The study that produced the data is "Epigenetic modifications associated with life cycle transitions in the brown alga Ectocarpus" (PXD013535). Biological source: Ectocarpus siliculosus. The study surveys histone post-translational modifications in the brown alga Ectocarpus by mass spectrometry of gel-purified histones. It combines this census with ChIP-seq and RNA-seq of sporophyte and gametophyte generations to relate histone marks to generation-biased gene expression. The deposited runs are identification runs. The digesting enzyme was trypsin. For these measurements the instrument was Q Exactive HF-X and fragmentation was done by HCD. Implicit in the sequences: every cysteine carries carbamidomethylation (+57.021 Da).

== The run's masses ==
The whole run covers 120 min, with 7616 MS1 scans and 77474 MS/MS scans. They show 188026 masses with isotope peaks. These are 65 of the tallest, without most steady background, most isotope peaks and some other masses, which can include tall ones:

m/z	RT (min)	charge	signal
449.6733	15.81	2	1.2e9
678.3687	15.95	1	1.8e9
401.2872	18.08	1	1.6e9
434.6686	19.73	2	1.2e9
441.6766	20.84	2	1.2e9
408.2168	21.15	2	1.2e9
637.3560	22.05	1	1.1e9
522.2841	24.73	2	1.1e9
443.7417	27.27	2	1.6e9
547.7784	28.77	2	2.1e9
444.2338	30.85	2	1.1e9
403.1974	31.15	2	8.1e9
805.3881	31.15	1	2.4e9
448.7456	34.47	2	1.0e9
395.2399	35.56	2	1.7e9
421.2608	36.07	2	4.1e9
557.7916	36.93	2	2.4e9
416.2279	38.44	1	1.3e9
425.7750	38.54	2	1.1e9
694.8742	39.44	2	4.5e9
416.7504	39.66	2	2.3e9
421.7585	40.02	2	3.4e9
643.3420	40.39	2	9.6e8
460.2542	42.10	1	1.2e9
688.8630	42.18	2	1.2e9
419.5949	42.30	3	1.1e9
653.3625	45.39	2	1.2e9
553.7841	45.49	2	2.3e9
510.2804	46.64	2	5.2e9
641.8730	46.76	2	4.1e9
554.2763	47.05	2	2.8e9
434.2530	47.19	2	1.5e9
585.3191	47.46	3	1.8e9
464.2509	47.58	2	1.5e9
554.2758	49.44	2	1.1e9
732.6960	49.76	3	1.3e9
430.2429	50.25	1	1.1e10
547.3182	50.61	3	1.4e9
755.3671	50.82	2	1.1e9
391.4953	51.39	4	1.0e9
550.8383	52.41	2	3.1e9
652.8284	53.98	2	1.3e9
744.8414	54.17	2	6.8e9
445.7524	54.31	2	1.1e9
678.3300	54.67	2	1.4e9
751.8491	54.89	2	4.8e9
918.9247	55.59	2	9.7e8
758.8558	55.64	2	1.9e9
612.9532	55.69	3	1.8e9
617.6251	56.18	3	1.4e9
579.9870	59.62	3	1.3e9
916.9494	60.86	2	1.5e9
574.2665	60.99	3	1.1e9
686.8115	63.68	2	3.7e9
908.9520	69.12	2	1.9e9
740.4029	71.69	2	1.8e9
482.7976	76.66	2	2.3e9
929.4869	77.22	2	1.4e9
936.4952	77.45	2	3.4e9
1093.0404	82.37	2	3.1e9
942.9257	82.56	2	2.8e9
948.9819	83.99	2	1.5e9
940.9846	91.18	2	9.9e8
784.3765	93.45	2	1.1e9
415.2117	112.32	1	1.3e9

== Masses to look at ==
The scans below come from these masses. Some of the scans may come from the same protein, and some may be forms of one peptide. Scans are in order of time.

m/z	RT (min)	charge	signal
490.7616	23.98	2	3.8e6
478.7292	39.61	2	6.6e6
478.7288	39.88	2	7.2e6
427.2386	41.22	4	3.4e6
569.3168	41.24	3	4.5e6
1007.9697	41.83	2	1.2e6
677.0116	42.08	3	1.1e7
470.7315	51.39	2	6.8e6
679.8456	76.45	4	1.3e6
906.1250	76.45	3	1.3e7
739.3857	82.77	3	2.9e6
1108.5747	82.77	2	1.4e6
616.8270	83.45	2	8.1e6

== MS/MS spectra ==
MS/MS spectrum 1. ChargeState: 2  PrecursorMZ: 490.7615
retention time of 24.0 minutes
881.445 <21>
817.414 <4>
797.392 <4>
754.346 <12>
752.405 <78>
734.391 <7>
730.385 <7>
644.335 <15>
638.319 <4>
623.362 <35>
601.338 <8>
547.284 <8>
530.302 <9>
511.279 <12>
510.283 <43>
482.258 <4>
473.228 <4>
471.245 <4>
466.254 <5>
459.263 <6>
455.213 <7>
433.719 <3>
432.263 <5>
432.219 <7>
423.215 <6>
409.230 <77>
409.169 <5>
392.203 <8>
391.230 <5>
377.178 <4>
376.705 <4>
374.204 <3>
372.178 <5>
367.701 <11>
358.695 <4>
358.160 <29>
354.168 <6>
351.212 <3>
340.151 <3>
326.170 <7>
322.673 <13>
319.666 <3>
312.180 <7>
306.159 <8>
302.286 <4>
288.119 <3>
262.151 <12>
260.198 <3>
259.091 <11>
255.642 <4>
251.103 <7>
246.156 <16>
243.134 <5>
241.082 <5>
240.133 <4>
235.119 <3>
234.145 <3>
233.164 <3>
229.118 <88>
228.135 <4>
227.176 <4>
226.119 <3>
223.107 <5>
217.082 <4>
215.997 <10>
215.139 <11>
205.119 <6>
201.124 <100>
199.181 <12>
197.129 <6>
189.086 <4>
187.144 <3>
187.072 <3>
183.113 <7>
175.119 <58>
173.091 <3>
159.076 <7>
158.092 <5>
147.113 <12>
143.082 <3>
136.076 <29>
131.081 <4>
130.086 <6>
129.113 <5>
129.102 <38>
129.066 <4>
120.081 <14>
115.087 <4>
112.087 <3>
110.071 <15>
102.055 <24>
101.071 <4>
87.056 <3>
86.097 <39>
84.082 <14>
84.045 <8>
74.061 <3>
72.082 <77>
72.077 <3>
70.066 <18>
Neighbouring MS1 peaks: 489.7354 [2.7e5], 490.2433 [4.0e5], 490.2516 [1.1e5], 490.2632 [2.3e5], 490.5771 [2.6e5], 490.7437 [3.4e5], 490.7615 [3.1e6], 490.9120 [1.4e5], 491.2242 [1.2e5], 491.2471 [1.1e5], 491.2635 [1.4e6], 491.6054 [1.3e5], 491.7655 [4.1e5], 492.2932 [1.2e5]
Leading candidate: VEELTPHR [0.99]
Source protein: DUF4442 domain-containing protein (Esi_0068_0064, D7FSZ6)
Identified fragments: a2 at 201.124, b2 at 229.118, y6 at 752.405, y3 at 409.230, immonium V at 72.082, y1 at 175.119, y4 at 510.283, immonium L/I at 86.097, y5 at 623.362, b3 at 358.160, immonium E at 102.055, y7 at 881.445, immonium P at 70.066, immonium H at 110.071, y6-H2O++ at 367.701, internal EE at 259.091, internal LT at 215.139, y3-NH3 at 392.203, immonium E-H2O at 84.045, y7-H2O++ at 432.219, y2 at 312.180, y6-H2O at 734.391, internal LT-H2O at 197.129, internal EEL-H2O at 354.168, y1-NH3 at 158.092, internal EEL at 372.178, internal EE-H2O at 241.082, internal EL at 243.134, immonium R at 129.113, y4++ at 255.642, b4 at 471.245, y6++ at 376.705, immonium R-NH3 at 112.087, b3-H2O at 340.151, immonium T at 74.061, internal LT-CO at 187.144, internal PH at 235.119

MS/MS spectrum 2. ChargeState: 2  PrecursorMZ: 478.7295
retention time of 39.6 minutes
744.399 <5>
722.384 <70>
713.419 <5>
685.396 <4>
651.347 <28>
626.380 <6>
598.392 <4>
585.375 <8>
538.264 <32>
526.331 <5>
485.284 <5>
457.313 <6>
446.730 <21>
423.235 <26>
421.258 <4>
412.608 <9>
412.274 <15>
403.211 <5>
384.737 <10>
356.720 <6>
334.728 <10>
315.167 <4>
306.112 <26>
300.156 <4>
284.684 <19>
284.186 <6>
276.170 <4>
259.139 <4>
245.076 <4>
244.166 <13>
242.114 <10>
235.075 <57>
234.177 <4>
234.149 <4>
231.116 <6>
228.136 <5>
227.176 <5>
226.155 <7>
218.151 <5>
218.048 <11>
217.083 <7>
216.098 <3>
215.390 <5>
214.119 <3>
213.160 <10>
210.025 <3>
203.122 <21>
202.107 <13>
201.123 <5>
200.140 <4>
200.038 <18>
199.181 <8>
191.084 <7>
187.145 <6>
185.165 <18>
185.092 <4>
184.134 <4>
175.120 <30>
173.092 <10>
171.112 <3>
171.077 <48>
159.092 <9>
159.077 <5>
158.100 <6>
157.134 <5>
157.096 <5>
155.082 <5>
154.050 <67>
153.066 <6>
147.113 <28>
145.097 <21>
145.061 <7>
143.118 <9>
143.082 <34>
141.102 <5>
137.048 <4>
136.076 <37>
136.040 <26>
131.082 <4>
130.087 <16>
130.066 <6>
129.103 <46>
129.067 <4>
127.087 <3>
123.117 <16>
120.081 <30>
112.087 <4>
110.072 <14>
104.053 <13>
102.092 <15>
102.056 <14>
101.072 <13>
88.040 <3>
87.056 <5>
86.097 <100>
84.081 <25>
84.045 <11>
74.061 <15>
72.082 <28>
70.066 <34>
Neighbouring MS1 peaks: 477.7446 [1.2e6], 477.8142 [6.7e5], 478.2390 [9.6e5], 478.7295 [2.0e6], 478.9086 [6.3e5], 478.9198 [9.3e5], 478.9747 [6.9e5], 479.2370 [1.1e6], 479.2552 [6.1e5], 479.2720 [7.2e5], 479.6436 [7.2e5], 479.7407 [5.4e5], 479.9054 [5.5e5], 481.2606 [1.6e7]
Leading candidate: SM(ox)AIDFTR [0.99]
Source protein: DUF4442 domain-containing protein (Esi_0068_0064, D7FSZ6)
Identified fragments: immonium L/I at 86.097, y6 at 722.384, b2 at 235.075, b2-CH4SO at 171.077, y4 at 538.264, y1 at 175.120, immonium F at 120.081, y5 at 651.347, y3 at 423.235, b3 at 306.112, parent-CH4SO++ at 446.730, immonium T at 74.061, immonium M at 104.053, b3-CH4SO at 242.114, y2-NH3 at 259.139, internal AID at 300.156, immonium R-NH3 at 112.087, y2 at 276.170, immonium D at 88.040

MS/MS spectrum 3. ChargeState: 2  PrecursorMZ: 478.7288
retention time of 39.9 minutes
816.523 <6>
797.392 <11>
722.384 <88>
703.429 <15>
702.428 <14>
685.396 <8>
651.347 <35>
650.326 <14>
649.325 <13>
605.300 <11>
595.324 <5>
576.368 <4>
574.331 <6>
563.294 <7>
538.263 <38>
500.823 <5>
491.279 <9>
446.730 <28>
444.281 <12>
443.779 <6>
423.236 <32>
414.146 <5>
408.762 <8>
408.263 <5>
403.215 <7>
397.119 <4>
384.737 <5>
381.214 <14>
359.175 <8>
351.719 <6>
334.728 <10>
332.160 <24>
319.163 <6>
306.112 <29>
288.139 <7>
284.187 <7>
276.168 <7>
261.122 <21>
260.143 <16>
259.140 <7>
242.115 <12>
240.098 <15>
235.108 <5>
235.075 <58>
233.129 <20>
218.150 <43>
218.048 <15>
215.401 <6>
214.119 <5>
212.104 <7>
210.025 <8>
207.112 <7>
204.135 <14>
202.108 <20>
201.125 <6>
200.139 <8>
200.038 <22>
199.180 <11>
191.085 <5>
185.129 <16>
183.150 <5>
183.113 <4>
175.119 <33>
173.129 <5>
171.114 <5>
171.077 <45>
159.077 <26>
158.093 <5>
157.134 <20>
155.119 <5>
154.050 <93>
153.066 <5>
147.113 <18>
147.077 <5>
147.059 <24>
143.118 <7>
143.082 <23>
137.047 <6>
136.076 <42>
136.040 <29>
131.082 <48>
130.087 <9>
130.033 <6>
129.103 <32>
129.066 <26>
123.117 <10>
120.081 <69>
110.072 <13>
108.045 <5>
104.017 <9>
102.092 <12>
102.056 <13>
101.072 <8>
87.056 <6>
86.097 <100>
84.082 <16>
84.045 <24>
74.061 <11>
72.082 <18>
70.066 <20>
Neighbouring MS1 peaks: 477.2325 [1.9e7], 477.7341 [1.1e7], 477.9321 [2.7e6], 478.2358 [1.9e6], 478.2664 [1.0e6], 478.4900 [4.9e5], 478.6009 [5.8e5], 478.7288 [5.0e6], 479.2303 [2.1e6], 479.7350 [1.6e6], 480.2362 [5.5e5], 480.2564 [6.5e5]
Same precursor as scan 2 and at about the same time. Recurring here: scan 2's b2, b3, y1, y2, y3, y4, y5 and y6.
Leading candidate: SM(ox)AIDFTR [0.99]
Source protein: DUF4442 domain-containing protein (Esi_0068_0064, D7FSZ6)
Identified fragments: immonium L/I at 86.097, y6 at 722.384, immonium F at 120.081, b2 at 235.075, b2-CH4SO at 171.077, y4 at 538.263, y5 at 651.347, y1 at 175.119, y3 at 423.236, b3 at 306.112, parent-CH4SO++ at 446.730, y4-NH3++ at 261.122, b3-CH4SO at 242.115, immonium T at 74.061, y2-NH3 at 259.140, y2 at 276.168, y1-NH3 at 158.093

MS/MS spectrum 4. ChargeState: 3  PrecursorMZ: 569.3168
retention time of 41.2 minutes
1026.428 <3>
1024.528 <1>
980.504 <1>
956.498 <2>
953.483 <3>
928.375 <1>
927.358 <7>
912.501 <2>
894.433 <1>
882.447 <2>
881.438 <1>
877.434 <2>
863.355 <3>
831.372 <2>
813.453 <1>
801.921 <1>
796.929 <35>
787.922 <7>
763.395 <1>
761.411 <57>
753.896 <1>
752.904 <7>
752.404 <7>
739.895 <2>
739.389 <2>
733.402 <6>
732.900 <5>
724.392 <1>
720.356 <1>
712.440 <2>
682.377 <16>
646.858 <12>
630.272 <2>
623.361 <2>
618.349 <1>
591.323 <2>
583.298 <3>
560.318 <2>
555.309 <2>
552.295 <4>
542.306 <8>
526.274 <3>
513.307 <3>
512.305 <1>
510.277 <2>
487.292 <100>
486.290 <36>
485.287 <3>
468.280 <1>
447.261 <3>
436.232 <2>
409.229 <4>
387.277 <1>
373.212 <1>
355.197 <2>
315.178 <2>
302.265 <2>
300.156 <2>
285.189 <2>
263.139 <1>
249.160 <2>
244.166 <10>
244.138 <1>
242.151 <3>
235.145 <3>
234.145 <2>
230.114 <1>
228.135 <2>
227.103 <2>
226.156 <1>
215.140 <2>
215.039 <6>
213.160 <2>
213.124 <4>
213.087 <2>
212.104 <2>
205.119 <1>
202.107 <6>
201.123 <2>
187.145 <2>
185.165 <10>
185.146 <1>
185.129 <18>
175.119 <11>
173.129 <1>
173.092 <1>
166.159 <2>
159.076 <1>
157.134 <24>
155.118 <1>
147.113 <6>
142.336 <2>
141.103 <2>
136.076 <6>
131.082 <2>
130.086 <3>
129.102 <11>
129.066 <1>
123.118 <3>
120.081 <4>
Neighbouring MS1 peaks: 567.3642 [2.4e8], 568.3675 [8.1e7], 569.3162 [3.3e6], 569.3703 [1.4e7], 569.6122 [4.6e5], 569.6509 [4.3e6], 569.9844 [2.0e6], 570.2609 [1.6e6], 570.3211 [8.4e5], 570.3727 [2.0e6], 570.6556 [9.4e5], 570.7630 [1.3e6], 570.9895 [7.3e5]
Against scan 1, this peptide measures about 725.42 Da heavier. Recurring here: scan 1's y1, y3, y4, y5, y6 and y7. Shifted by that mass, divided by the ion's charge: that scan's y4++ to 618.349 (y10++ here).
Leading candidate: LAGTAGVRVEELTPHR [0.99]
Source protein: DUF4442 domain-containing protein (Esi_0068_0064, D7FSZ6)
Identified fragments: y14++ at 761.411, y15++ at 796.929, a2 at 157.134, b2 at 185.129, y12++ at 682.377, y11++ at 646.858, y1 at 175.119, y14-NH3++ at 752.904, y15-H2O++ at 787.922, y6 at 752.404, y13++ 13C at 733.402, y13++ at 732.900, y3 at 409.229, b3 at 242.151, internal AGV at 228.135, y4 at 510.277, internal AGT-H2O at 212.104, y5 at 623.361, y13-NH3++ at 724.392, y10++ at 618.349, y3++ at 205.119, y7 at 881.438, y8 at 980.504, internal AGT at 230.114

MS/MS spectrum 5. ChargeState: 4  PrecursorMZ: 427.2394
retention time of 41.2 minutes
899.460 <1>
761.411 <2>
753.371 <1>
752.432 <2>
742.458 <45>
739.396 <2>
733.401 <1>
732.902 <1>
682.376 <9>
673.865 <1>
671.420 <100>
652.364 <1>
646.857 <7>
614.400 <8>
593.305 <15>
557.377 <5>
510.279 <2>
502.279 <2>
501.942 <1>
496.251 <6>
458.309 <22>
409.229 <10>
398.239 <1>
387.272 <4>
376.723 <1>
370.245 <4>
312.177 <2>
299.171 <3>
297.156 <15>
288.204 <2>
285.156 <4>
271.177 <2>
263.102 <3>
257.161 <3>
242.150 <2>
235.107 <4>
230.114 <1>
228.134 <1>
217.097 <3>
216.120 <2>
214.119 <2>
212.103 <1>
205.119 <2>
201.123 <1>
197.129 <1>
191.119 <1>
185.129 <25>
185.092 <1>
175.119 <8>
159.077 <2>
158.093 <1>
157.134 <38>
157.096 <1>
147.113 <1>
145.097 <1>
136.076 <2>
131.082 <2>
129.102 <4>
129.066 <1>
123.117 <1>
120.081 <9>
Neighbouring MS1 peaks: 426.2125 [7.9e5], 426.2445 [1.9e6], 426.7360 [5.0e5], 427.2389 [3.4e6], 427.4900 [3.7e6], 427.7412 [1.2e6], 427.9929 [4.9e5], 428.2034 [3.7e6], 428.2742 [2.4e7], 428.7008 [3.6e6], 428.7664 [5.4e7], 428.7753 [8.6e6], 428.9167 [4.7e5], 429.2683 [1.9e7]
Same neutral mass as scan 4, at another charge and at about the same time. Shared peaks include that scan's y1, y3, y3++, y4, y11++, y12++, y13++ and y14++.
Leading candidate: LAGTAGVRVEELTPHR [0.99]
Source protein: DUF4442 domain-containing protein (Esi_0068_0064, D7FSZ6)
Identified fragments: a2 at 157.134, b2 at 185.129, y3 at 409.229, y12++ at 682.376, y1 at 175.119, y11++ at 646.857, y3++ at 205.119, b3 at 242.150, y4 at 510.279, y14++ at 761.411, y2 at 312.177, y13++ 13C at 733.401, y12-NH3++ at 673.865, y1-NH3 at 158.093, internal AGT-H2O at 212.103, internal AGT at 230.114, internal AGV at 228.134, y13++ at 732.902

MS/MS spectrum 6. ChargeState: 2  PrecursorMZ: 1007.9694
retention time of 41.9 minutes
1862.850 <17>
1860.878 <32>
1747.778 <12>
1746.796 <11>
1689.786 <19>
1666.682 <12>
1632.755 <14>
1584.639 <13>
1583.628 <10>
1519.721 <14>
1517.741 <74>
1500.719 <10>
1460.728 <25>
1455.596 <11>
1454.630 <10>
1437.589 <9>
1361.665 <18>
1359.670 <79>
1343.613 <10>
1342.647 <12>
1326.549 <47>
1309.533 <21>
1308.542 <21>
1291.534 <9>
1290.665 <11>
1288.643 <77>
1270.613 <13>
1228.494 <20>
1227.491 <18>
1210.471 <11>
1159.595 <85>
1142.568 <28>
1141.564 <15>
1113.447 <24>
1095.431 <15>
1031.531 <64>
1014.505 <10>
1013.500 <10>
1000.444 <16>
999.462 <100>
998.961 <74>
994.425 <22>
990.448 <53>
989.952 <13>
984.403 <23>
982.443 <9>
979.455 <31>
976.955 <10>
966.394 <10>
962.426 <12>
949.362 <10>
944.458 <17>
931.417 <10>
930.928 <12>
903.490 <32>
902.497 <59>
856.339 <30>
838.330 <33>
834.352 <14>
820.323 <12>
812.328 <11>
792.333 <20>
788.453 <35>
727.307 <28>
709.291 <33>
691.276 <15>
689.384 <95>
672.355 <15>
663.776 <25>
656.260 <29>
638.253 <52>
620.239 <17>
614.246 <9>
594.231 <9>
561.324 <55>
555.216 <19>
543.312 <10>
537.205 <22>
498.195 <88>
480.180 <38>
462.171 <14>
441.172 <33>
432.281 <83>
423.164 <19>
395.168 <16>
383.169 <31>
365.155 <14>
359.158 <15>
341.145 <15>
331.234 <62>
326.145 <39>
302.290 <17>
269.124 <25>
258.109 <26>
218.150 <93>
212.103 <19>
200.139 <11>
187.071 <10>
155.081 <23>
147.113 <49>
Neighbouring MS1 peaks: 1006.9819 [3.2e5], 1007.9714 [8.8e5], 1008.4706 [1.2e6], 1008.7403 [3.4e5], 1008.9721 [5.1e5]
Leading candidate: GPGGGGDGTAEQENVQETLAK [0.99]
Source protein: GRIP domain-containing protein (Esi_0201_0035, D8LI32)
Identified fragments: parent-NH3++ at 999.462, y6 at 689.384, y2 at 218.150, b7 at 498.195, y10 at 1159.595, y4 at 432.281, y12 at 1359.670, y11 at 1288.643, parent-H2O++ at 998.961, y14 at 1517.741, y9 at 1031.531, y3 at 331.234, y8 at 902.497, y5 at 561.324, b9-H2O at 638.253, y1 at 147.113, b15 at 1326.549, b5 at 326.145, b7-H2O at 480.180, y7 at 788.453, b10-H2O at 709.291, b11-H2O at 838.330, internal PGGGGD at 441.172, y19 at 1860.878, b6 at 383.169, y20++ at 979.455, b11 at 856.339, b9 at 656.260, y10-NH3 at 1142.568, b10 at 727.307, internal EQ at 258.109, y13 at 1460.728, b4 at 269.124, b13 at 1113.447, b12 at 984.403, b2 at 155.081, b8-H2O at 537.205, b15-NH3 at 1309.533, b15-H2O at 1308.542, b14 13C at 1228.494, y16 at 1689.786, b8 at 555.216, b3 at 212.103, b14 at 1227.491, internal QET-H2O at 341.145, y10-H2O at 1141.564, b13-H2O at 1095.431, y6-NH3 at 672.355, internal QET at 359.158, b6-H2O at 365.155, y15 at 1632.755, y11-H2O at 1270.613, b17 13C at 1584.639, y12-NH3 at 1342.647, b18-H2O at 1666.682, y19++ at 930.928, y17 at 1746.796, y2-H2O at 200.139, b14-NH3 at 1210.471, b12-H2O at 966.394, y14-NH3 at 1500.719, y5-H2O at 543.312, y9-NH3 at 1014.505, b16 at 1454.630, b17 at 1583.628, b16-NH3 at 1437.589

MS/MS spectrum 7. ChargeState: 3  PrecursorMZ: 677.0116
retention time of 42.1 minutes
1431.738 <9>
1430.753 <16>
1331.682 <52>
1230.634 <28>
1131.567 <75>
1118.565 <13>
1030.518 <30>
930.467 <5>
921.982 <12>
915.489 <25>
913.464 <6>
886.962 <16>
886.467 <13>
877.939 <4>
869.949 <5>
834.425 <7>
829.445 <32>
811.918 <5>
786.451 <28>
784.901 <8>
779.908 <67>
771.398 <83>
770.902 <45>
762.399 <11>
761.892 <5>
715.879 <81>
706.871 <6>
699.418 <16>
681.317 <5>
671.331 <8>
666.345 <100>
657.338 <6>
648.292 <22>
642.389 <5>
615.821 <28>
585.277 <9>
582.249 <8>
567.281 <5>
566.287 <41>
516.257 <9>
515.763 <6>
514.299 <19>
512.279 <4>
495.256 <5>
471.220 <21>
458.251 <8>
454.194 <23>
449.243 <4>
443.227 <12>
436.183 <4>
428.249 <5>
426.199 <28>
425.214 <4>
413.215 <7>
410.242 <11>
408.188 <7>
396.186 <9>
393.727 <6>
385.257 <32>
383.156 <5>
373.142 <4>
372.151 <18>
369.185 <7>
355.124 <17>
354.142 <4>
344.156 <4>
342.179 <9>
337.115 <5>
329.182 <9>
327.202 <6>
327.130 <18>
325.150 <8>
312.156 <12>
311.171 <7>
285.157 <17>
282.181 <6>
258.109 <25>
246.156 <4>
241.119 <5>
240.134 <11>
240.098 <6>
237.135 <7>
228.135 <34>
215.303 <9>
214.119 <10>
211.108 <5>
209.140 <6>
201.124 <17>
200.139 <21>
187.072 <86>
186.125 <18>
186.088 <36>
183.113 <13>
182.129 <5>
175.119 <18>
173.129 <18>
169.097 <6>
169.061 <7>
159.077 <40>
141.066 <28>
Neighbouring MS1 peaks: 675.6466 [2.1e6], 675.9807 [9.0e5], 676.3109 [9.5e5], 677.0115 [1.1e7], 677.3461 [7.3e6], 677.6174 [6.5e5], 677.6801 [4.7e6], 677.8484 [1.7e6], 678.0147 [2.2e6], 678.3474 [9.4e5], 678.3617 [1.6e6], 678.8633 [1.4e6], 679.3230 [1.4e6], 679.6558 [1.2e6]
Leading candidate: GEANVQVTVTDESGKEPIR [0.99]
Source protein: DUF4442 domain-containing protein (Esi_0068_0064, D7FSZ6)
Identified fragments: y12++ at 666.345, b2 at 187.072, y14-NH3++ at 771.398, y13++ at 715.879, y10 at 1131.567, y14++ at 779.908, y12 at 1331.682, y14-H2O++ at 770.902, y10++ at 566.287, a2 at 159.077, internal AN at 186.088, internal VQ at 228.135, y15++ at 829.445, y3 at 385.257, y9 at 1030.518, y7 at 786.451, y11++ at 615.821, y11 at 1230.634, b3 at 258.109, y8 at 915.489, b5-NH3 at 454.194, internal VQ-CO at 200.139, b5 at 471.220, y4 at 514.299, internal VT-CO at 173.129, b4 at 372.151, internal GK at 186.125, y1 at 175.119, internal ANV at 285.157, b4-NH3 at 355.124, internal VT at 201.124, y16++ 13C at 886.962, y6 at 699.418, y13 at 1430.753, y16++ at 886.467, internal VT-H2O at 183.113, y17++ at 921.982, a5 at 443.227, internal NV at 214.119, internal NVQ at 342.179, internal QVT at 329.182, y8++ at 458.251, b6-NH3 at 582.249, parent-NH3+++ at 671.331, internal ANVQ at 413.215, internal QVT-H2O at 311.171, b2-H2O at 169.061, y13-H2O++ at 706.871, b3-H2O at 240.098, y12-H2O++ at 657.338, y17-NH3++ at 913.464, y9++ at 515.763, internal VQV at 327.202, y7++ at 393.727, b7-NH3 at 681.317, internal VQVT at 428.249, y5 at 642.389, a4 at 344.156, b4-H2O at 354.142, y8-H2O++ at 449.243

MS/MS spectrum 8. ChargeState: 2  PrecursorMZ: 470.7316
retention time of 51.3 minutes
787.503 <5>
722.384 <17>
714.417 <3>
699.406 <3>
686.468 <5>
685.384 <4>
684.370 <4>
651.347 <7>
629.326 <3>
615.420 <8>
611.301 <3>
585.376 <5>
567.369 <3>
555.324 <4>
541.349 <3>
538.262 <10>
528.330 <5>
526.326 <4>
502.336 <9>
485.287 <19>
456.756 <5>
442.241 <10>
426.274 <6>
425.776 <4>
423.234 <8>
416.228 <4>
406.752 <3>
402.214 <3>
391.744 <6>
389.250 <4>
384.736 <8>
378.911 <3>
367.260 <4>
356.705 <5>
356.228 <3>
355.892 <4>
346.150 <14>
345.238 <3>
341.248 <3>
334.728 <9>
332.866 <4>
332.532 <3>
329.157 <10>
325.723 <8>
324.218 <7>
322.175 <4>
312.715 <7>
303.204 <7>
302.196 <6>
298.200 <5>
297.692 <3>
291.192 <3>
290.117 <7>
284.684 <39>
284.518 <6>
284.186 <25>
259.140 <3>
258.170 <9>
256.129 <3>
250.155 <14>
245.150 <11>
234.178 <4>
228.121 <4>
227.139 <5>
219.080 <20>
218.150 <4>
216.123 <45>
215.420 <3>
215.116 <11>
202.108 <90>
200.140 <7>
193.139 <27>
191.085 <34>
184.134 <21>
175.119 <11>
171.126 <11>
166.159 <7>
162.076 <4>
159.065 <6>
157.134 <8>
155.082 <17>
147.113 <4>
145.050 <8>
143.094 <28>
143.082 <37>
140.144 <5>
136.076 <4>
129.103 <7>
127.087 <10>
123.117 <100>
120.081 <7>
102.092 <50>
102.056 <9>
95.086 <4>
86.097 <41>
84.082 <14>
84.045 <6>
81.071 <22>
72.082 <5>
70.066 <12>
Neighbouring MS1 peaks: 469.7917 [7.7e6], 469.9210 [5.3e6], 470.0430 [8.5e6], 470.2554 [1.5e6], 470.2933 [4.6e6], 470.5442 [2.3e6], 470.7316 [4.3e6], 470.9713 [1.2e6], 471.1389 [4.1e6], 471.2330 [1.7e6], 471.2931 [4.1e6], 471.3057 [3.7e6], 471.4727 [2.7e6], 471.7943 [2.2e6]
Relative to scan 3, the neutral mass is about 15.99 Da lighter. Shared peaks include that scan's y1, y3, y4, y5 and y6. Moved by the same mass: scan 3's b2 to 219.080, b3 to 290.117.
Leading candidate: SMAIDFTR [0.90]
Source protein: DUF4442 domain-containing protein (Esi_0068_0064, D7FSZ6)
Identified fragments: immonium L/I at 86.097, a2 at 191.085, b2 at 219.080, y6 at 722.384, y1 at 175.119, y4 at 538.262, y3 at 423.234, y5 at 651.347, immonium F at 120.081, b3 at 290.117, y2-NH3 at 259.140
Looks chimeric with: RGDLLEIEYTAK [z=3] - y1 at 147.113, y2 at 218.150, b3 at 329.157, b4 at 442.241, b5 at 555.324, y5 at 611.301, b6 at 684.370

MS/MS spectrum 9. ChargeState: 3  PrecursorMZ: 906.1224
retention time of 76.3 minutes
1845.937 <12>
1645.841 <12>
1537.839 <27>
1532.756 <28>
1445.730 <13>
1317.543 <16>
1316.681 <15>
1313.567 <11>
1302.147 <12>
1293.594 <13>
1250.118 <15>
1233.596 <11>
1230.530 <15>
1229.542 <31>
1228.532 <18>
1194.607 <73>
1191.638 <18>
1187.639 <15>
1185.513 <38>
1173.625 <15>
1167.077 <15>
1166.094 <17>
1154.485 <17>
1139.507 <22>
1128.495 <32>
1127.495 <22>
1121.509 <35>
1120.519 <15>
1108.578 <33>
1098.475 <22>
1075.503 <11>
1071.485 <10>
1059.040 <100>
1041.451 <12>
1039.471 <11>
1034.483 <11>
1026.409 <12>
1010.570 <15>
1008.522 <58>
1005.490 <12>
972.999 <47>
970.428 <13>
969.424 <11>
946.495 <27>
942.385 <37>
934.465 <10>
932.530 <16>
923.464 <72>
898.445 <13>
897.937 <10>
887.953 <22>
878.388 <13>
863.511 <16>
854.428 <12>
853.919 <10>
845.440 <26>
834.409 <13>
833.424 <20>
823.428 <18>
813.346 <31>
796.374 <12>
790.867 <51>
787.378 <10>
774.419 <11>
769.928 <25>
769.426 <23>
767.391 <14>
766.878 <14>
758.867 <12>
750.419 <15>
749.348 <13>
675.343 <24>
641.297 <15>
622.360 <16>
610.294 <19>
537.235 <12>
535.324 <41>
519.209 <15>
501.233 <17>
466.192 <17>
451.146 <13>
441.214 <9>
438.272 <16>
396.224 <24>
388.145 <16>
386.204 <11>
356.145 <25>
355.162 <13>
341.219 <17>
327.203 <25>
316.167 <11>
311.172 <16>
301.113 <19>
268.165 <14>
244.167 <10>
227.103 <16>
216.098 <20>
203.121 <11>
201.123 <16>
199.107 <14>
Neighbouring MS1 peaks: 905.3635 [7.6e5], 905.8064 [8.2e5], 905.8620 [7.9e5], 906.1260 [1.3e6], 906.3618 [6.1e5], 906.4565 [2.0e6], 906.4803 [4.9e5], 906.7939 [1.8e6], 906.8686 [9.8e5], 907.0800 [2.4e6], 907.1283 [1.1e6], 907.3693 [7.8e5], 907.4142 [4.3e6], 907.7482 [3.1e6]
Leading candidate: LSQGDVTAVAELSEEQLTAVRDQEK [0.99]
Source protein: DUF4442 domain-containing protein (Esi_0068_0064, D7FSZ6)
Identified fragments: y19++ at 1059.040, y22++ at 1194.607, y16++ at 923.464, y18++ at 1008.522, y17++ at 972.999, y20++ at 1108.578, y13 at 1532.756, y8 at 946.495, y7 at 845.440, y5 at 675.343, y15++ at 887.953, internal QGD at 301.113, y14++ at 823.428, y21++ at 1166.094, b5 at 501.233, b3-H2O at 311.172, internal SQGD at 388.145, b2 at 201.123, y11 at 1316.681, y10 at 1187.639, y23-NH3++ at 1250.118, y13++ at 766.878, y12 at 1445.730, b9-NH3 at 854.428, y24++ at 1302.147, y14 at 1645.841, y16 at 1845.937, b4 at 386.204, y6 at 774.419
Looks chimeric with: GGSTGYDM(ox)AVALPGLQSGVEGDAEM(ox)FK [z=3] - y5 at 641.297, y7 at 813.346, y8 at 942.385, y9 at 1041.451, y10 at 1098.475, b12 at 1139.507, y11 at 1185.513, y12 at 1313.567

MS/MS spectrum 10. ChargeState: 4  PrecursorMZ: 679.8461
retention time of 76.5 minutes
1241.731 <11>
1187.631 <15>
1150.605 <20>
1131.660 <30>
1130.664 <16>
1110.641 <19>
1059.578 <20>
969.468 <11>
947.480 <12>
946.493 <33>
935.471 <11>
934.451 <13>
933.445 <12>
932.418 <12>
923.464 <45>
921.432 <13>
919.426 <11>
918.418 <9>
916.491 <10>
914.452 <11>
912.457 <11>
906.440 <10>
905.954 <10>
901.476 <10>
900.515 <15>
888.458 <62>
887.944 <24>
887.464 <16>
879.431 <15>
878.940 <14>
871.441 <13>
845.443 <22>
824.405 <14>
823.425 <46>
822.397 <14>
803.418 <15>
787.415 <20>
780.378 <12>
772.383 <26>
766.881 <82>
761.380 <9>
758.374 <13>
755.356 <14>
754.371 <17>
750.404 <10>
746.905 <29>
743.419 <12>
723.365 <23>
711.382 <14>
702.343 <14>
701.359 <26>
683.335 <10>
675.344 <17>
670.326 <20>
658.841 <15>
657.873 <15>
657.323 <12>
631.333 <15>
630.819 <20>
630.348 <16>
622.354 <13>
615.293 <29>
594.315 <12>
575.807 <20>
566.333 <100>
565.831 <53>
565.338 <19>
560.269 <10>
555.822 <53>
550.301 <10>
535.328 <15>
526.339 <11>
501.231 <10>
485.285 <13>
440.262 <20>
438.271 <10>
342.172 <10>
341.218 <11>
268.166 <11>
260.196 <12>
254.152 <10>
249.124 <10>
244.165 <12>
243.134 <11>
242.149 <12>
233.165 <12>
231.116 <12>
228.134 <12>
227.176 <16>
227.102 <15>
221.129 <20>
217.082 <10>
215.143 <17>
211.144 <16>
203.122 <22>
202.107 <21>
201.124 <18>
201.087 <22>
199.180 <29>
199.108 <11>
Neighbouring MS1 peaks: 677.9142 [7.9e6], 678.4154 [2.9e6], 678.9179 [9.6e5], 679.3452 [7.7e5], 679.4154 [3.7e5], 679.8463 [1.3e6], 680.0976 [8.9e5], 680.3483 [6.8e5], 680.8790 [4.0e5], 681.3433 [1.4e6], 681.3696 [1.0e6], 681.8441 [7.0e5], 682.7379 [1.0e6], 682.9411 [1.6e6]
Same neutral mass as scan 9, in a different charge state and at about the same time. Shared peaks include scan 9's y5, y7, y8, y10, y13++, y14++, y15++ and y16++.
Leading candidate: LSQGDVTAVAELSEEQLTAVRDQEK [0.99]
Source protein: DUF4442 domain-containing protein (Esi_0068_0064, D7FSZ6)
Identified fragments: y13++ at 766.881, y14++ at 823.425, y16++ at 923.464, y8 at 946.493, b8 at 772.383, y15++ at 887.944, y12++ at 723.365, y7 at 845.443, y9 at 1059.578, b2 at 201.124, b8-H2O at 754.371, y5 at 675.344, y10 at 1187.631, y15-NH3++ at 879.431, y11++ at 658.841, y15-H2O++ at 878.940, b8-NH3 at 755.356, b9 at 871.441, y13-NH3++ at 758.374, y5-H2O at 657.323, internal AVA at 242.149, y10++ at 594.315, y16-H2O++ at 914.452, b7-H2O at 683.335, b5 at 501.231

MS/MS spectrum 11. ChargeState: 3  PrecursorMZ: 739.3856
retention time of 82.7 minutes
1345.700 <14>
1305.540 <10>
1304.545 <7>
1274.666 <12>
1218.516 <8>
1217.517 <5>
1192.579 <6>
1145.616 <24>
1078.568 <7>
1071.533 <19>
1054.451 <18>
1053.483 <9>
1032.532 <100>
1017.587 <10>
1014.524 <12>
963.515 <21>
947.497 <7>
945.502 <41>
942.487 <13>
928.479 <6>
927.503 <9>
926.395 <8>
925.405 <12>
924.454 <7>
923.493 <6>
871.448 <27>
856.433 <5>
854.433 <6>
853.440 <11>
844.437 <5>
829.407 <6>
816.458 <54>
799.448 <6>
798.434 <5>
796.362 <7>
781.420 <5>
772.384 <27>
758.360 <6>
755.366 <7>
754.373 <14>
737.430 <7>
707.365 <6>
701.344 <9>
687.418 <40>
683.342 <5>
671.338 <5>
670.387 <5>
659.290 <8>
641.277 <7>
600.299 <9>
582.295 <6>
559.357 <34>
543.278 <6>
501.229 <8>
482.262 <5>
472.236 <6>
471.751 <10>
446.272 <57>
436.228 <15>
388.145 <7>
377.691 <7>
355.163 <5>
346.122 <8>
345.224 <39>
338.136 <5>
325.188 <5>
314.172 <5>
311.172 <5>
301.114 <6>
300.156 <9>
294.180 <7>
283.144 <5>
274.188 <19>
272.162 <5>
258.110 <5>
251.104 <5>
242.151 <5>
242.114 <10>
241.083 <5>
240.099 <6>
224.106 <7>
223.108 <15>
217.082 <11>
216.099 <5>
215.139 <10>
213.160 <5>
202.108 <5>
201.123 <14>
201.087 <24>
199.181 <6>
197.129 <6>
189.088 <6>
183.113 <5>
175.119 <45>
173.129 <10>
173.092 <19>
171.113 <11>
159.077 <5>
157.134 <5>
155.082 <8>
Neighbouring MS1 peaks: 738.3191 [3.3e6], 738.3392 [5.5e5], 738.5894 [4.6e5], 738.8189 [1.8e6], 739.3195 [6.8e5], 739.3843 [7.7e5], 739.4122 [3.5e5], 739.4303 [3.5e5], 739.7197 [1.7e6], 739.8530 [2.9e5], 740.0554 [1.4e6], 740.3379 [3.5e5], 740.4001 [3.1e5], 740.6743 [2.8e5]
Against scan 9, this peptide measures about 500.21 Da lighter. The peaks in common include that scan's b2 and b5. Shifted by that mass: scan 9's y7 to 345.224 (y3 here), y10 to 687.418 (y6 here), y11 to 816.458 (y7 here), y12 to 945.502 (y8 here), y13 to 1032.532 (y9 here).
Leading candidate: LSQGDVTAVAELSEEQLTAVR [0.99]
Source protein: DUF4442 domain-containing protein (Esi_0068_0064, D7FSZ6)
Identified fragments: y9 at 1032.532, y4 at 446.272, y7 at 816.458, y1 at 175.119, y8 at 945.502, y6 at 687.418, y3 at 345.224, y5 at 559.357, b8 at 772.384, b9 at 871.448, y10 at 1145.616, internal AE at 201.087, internal TA at 173.092, b11 at 1071.533, y2 at 274.188, b2 at 201.123, b8-H2O at 754.373, y12 at 1345.700, b10 at 942.487, y9-H2O at 1014.524, y11 at 1274.666, internal SE at 217.082, internal AV at 171.113, b9-H2O at 853.440, a2 at 173.129, internal LT at 215.139, internal VAE at 300.156, b6 at 600.299, b7 at 701.344, internal SEE at 346.122, b5 at 501.229, internal TA-H2O at 155.082, internal SQGD at 388.145, internal QGD at 301.114, internal EQ-H2O at 240.099, internal SE-CO at 189.088, internal LT-H2O at 197.129, b9-NH3 at 854.433, y8-NH3 at 928.479, internal VTA at 272.162, y6-NH3 at 670.387, internal EQ at 258.110, b2-H2O at 183.113, internal AEL at 314.172, b7-H2O at 683.342, internal QL at 242.151, b3-H2O at 311.172, internal SQ at 216.099

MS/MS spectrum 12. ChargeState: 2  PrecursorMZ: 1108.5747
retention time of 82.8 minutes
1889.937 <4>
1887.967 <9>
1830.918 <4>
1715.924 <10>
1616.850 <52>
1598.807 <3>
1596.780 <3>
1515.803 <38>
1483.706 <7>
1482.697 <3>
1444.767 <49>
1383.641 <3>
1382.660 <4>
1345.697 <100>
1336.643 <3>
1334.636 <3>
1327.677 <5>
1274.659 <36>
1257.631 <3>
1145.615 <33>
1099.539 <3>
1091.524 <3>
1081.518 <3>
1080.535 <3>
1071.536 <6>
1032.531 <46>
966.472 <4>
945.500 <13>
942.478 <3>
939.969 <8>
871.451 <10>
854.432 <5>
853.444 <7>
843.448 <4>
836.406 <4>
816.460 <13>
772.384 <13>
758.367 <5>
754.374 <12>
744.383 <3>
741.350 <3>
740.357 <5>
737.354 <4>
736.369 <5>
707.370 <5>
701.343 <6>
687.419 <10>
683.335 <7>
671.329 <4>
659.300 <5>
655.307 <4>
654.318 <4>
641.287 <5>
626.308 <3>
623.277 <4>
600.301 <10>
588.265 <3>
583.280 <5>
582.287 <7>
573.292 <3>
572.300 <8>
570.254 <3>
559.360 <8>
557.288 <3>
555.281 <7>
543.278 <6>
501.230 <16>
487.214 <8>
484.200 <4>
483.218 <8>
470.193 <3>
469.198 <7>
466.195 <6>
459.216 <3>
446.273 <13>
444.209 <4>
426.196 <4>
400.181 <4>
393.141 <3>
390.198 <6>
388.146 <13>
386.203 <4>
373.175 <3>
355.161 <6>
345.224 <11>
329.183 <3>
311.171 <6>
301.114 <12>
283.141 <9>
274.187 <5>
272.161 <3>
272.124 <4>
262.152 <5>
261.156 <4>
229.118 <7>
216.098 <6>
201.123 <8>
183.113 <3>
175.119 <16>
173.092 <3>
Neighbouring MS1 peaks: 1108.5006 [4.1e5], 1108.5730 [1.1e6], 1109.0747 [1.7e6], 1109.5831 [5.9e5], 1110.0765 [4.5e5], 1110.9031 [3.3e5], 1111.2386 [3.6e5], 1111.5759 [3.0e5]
The same neutral mass as scan 11, at another charge and at about the same time. The peaks in common include that scan's y5, y6, y7, y8, y9, y10, y11 and y12.
Leading candidate: LSQGDVTAVAELSEEQLTAVR [0.99]
Source protein: DUF4442 domain-containing protein (Esi_0068_0064, D7FSZ6)
Identified fragments: y12 at 1345.697, y15 at 1616.850, y13 at 1444.767, y9 at 1032.531, y14 at 1515.803, y11 at 1274.659, y10 at 1145.615, b5 at 501.230, y1 at 175.119, y4 at 446.273, y8 at 945.500, b8 at 772.384, y7 at 816.460, internal SQGD at 388.146, b8-H2O at 754.374, internal QGD at 301.114, y3 at 345.224, y16 at 1715.924, b9 at 871.451, b6 at 600.301, y6 at 687.419, y18 at 1887.967, y5 at 559.360, b5-H2O at 483.218, a6 at 572.300, b2 at 201.123, b9-H2O at 853.444, b6-H2O at 582.287, b7-H2O at 683.335, b7 at 701.343, b3-H2O at 311.171, internal SQ at 216.098, b11 at 1071.536, b9-NH3 at 854.432, y2 at 274.187, y12-H2O at 1327.677, internal GDV at 272.124, b5-NH3 at 484.200, b4 at 386.203, internal QGDV at 400.181, b3 at 329.183, internal VTA at 272.161, b2-H2O at 183.113, y11-NH3 at 1257.631, internal TA at 173.092, internal GDVT at 373.175

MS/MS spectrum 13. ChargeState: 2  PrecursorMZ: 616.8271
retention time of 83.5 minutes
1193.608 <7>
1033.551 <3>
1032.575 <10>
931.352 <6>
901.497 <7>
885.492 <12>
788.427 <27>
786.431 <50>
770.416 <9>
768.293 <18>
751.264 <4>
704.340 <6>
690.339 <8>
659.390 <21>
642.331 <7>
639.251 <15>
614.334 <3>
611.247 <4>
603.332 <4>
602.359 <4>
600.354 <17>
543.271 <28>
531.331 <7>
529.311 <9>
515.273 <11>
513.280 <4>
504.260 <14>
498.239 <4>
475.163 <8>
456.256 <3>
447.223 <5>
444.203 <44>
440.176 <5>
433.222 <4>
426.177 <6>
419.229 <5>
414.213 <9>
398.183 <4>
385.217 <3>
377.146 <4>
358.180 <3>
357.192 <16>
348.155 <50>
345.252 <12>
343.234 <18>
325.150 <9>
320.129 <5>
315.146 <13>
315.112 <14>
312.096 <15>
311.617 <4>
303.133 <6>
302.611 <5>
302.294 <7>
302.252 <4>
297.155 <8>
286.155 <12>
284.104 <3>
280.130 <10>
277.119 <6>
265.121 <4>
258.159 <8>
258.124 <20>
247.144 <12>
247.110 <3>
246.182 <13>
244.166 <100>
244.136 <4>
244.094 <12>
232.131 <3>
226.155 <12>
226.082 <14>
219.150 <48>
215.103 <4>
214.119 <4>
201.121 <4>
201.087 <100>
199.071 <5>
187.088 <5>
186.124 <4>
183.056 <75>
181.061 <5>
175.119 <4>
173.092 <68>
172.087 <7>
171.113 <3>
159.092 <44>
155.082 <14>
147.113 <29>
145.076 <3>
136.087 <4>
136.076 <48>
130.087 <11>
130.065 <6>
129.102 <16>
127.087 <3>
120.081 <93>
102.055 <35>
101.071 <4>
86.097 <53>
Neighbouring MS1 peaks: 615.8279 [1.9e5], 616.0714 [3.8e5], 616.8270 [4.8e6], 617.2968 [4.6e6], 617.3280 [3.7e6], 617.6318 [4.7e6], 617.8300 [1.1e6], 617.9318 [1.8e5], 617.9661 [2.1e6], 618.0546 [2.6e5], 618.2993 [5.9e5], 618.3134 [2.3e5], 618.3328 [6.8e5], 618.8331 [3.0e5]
Leading candidate: AEFVWAWVPK [0.99]
Source protein: DUF4442 domain-containing protein (Esi_0068_0064, D7FSZ6)
Identified fragments: b2 at 201.087, y2 at 244.166, immonium F at 120.081, a2 at 173.092, y6 at 786.431, b3 at 348.155, internal FV-CO at 219.150, immonium W at 159.092, internal WAW at 444.203, immonium E at 102.055, y1 at 147.113, internal VWAW at 543.271, internal WA at 258.124, y3 at 343.234, y5 at 600.354, y1-H2O at 129.102, internal VWA at 357.192, internal FVWA at 504.260, y2-H2O at 226.155, internal FV at 247.144, internal VW at 286.155, y7 at 885.492, y1-NH3 at 130.087, y8 at 1032.575, y4 at 529.311, internal VW-CO at 258.159, internal EF at 277.119, b6 at 704.340, a4 at 419.229, b4 at 447.223, internal FVW at 433.222

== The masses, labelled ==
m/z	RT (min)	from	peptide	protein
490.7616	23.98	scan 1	VEELTPHR	DUF4442 domain-containing protein (D7FSZ6)
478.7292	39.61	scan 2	SM(ox)AIDFTR	DUF4442 domain-containing protein (D7FSZ6)
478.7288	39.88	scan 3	SM(ox)AIDFTR	DUF4442 domain-containing protein (D7FSZ6)
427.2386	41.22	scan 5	LAGTAGVRVEELTPHR	DUF4442 domain-containing protein (D7FSZ6)
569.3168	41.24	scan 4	LAGTAGVRVEELTPHR	DUF4442 domain-containing protein (D7FSZ6)
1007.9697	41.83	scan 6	GPGGGGDGTAEQENVQETLAK	GRIP domain-containing protein (D8LI32)
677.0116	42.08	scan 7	GEANVQVTVTDESGKEPIR	DUF4442 domain-containing protein (D7FSZ6)
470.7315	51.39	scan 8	SMAIDFTR	DUF4442 domain-containing protein (D7FSZ6)
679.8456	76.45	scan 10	LSQGDVTAVAELSEEQLTAVRDQEK	DUF4442 domain-containing protein (D7FSZ6)
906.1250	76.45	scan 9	LSQGDVTAVAELSEEQLTAVRDQEK	DUF4442 domain-containing protein (D7FSZ6)
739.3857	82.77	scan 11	LSQGDVTAVAELSEEQLTAVR	DUF4442 domain-containing protein (D7FSZ6)
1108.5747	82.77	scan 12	LSQGDVTAVAELSEEQLTAVR	DUF4442 domain-containing protein (D7FSZ6)
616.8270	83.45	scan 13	AEFVWAWVPK	DUF4442 domain-containing protein (D7FSZ6)

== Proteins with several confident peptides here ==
- Scans 1, 2, 3, 4, 5, 7, 8, 9, 10, 11, 12 and 13: 7 peptides of DUF4442 domain-containing protein (Esi_0068_0064, D7FSZ6). These scans cover residues 50-65 and 114-175 of its 179 residues.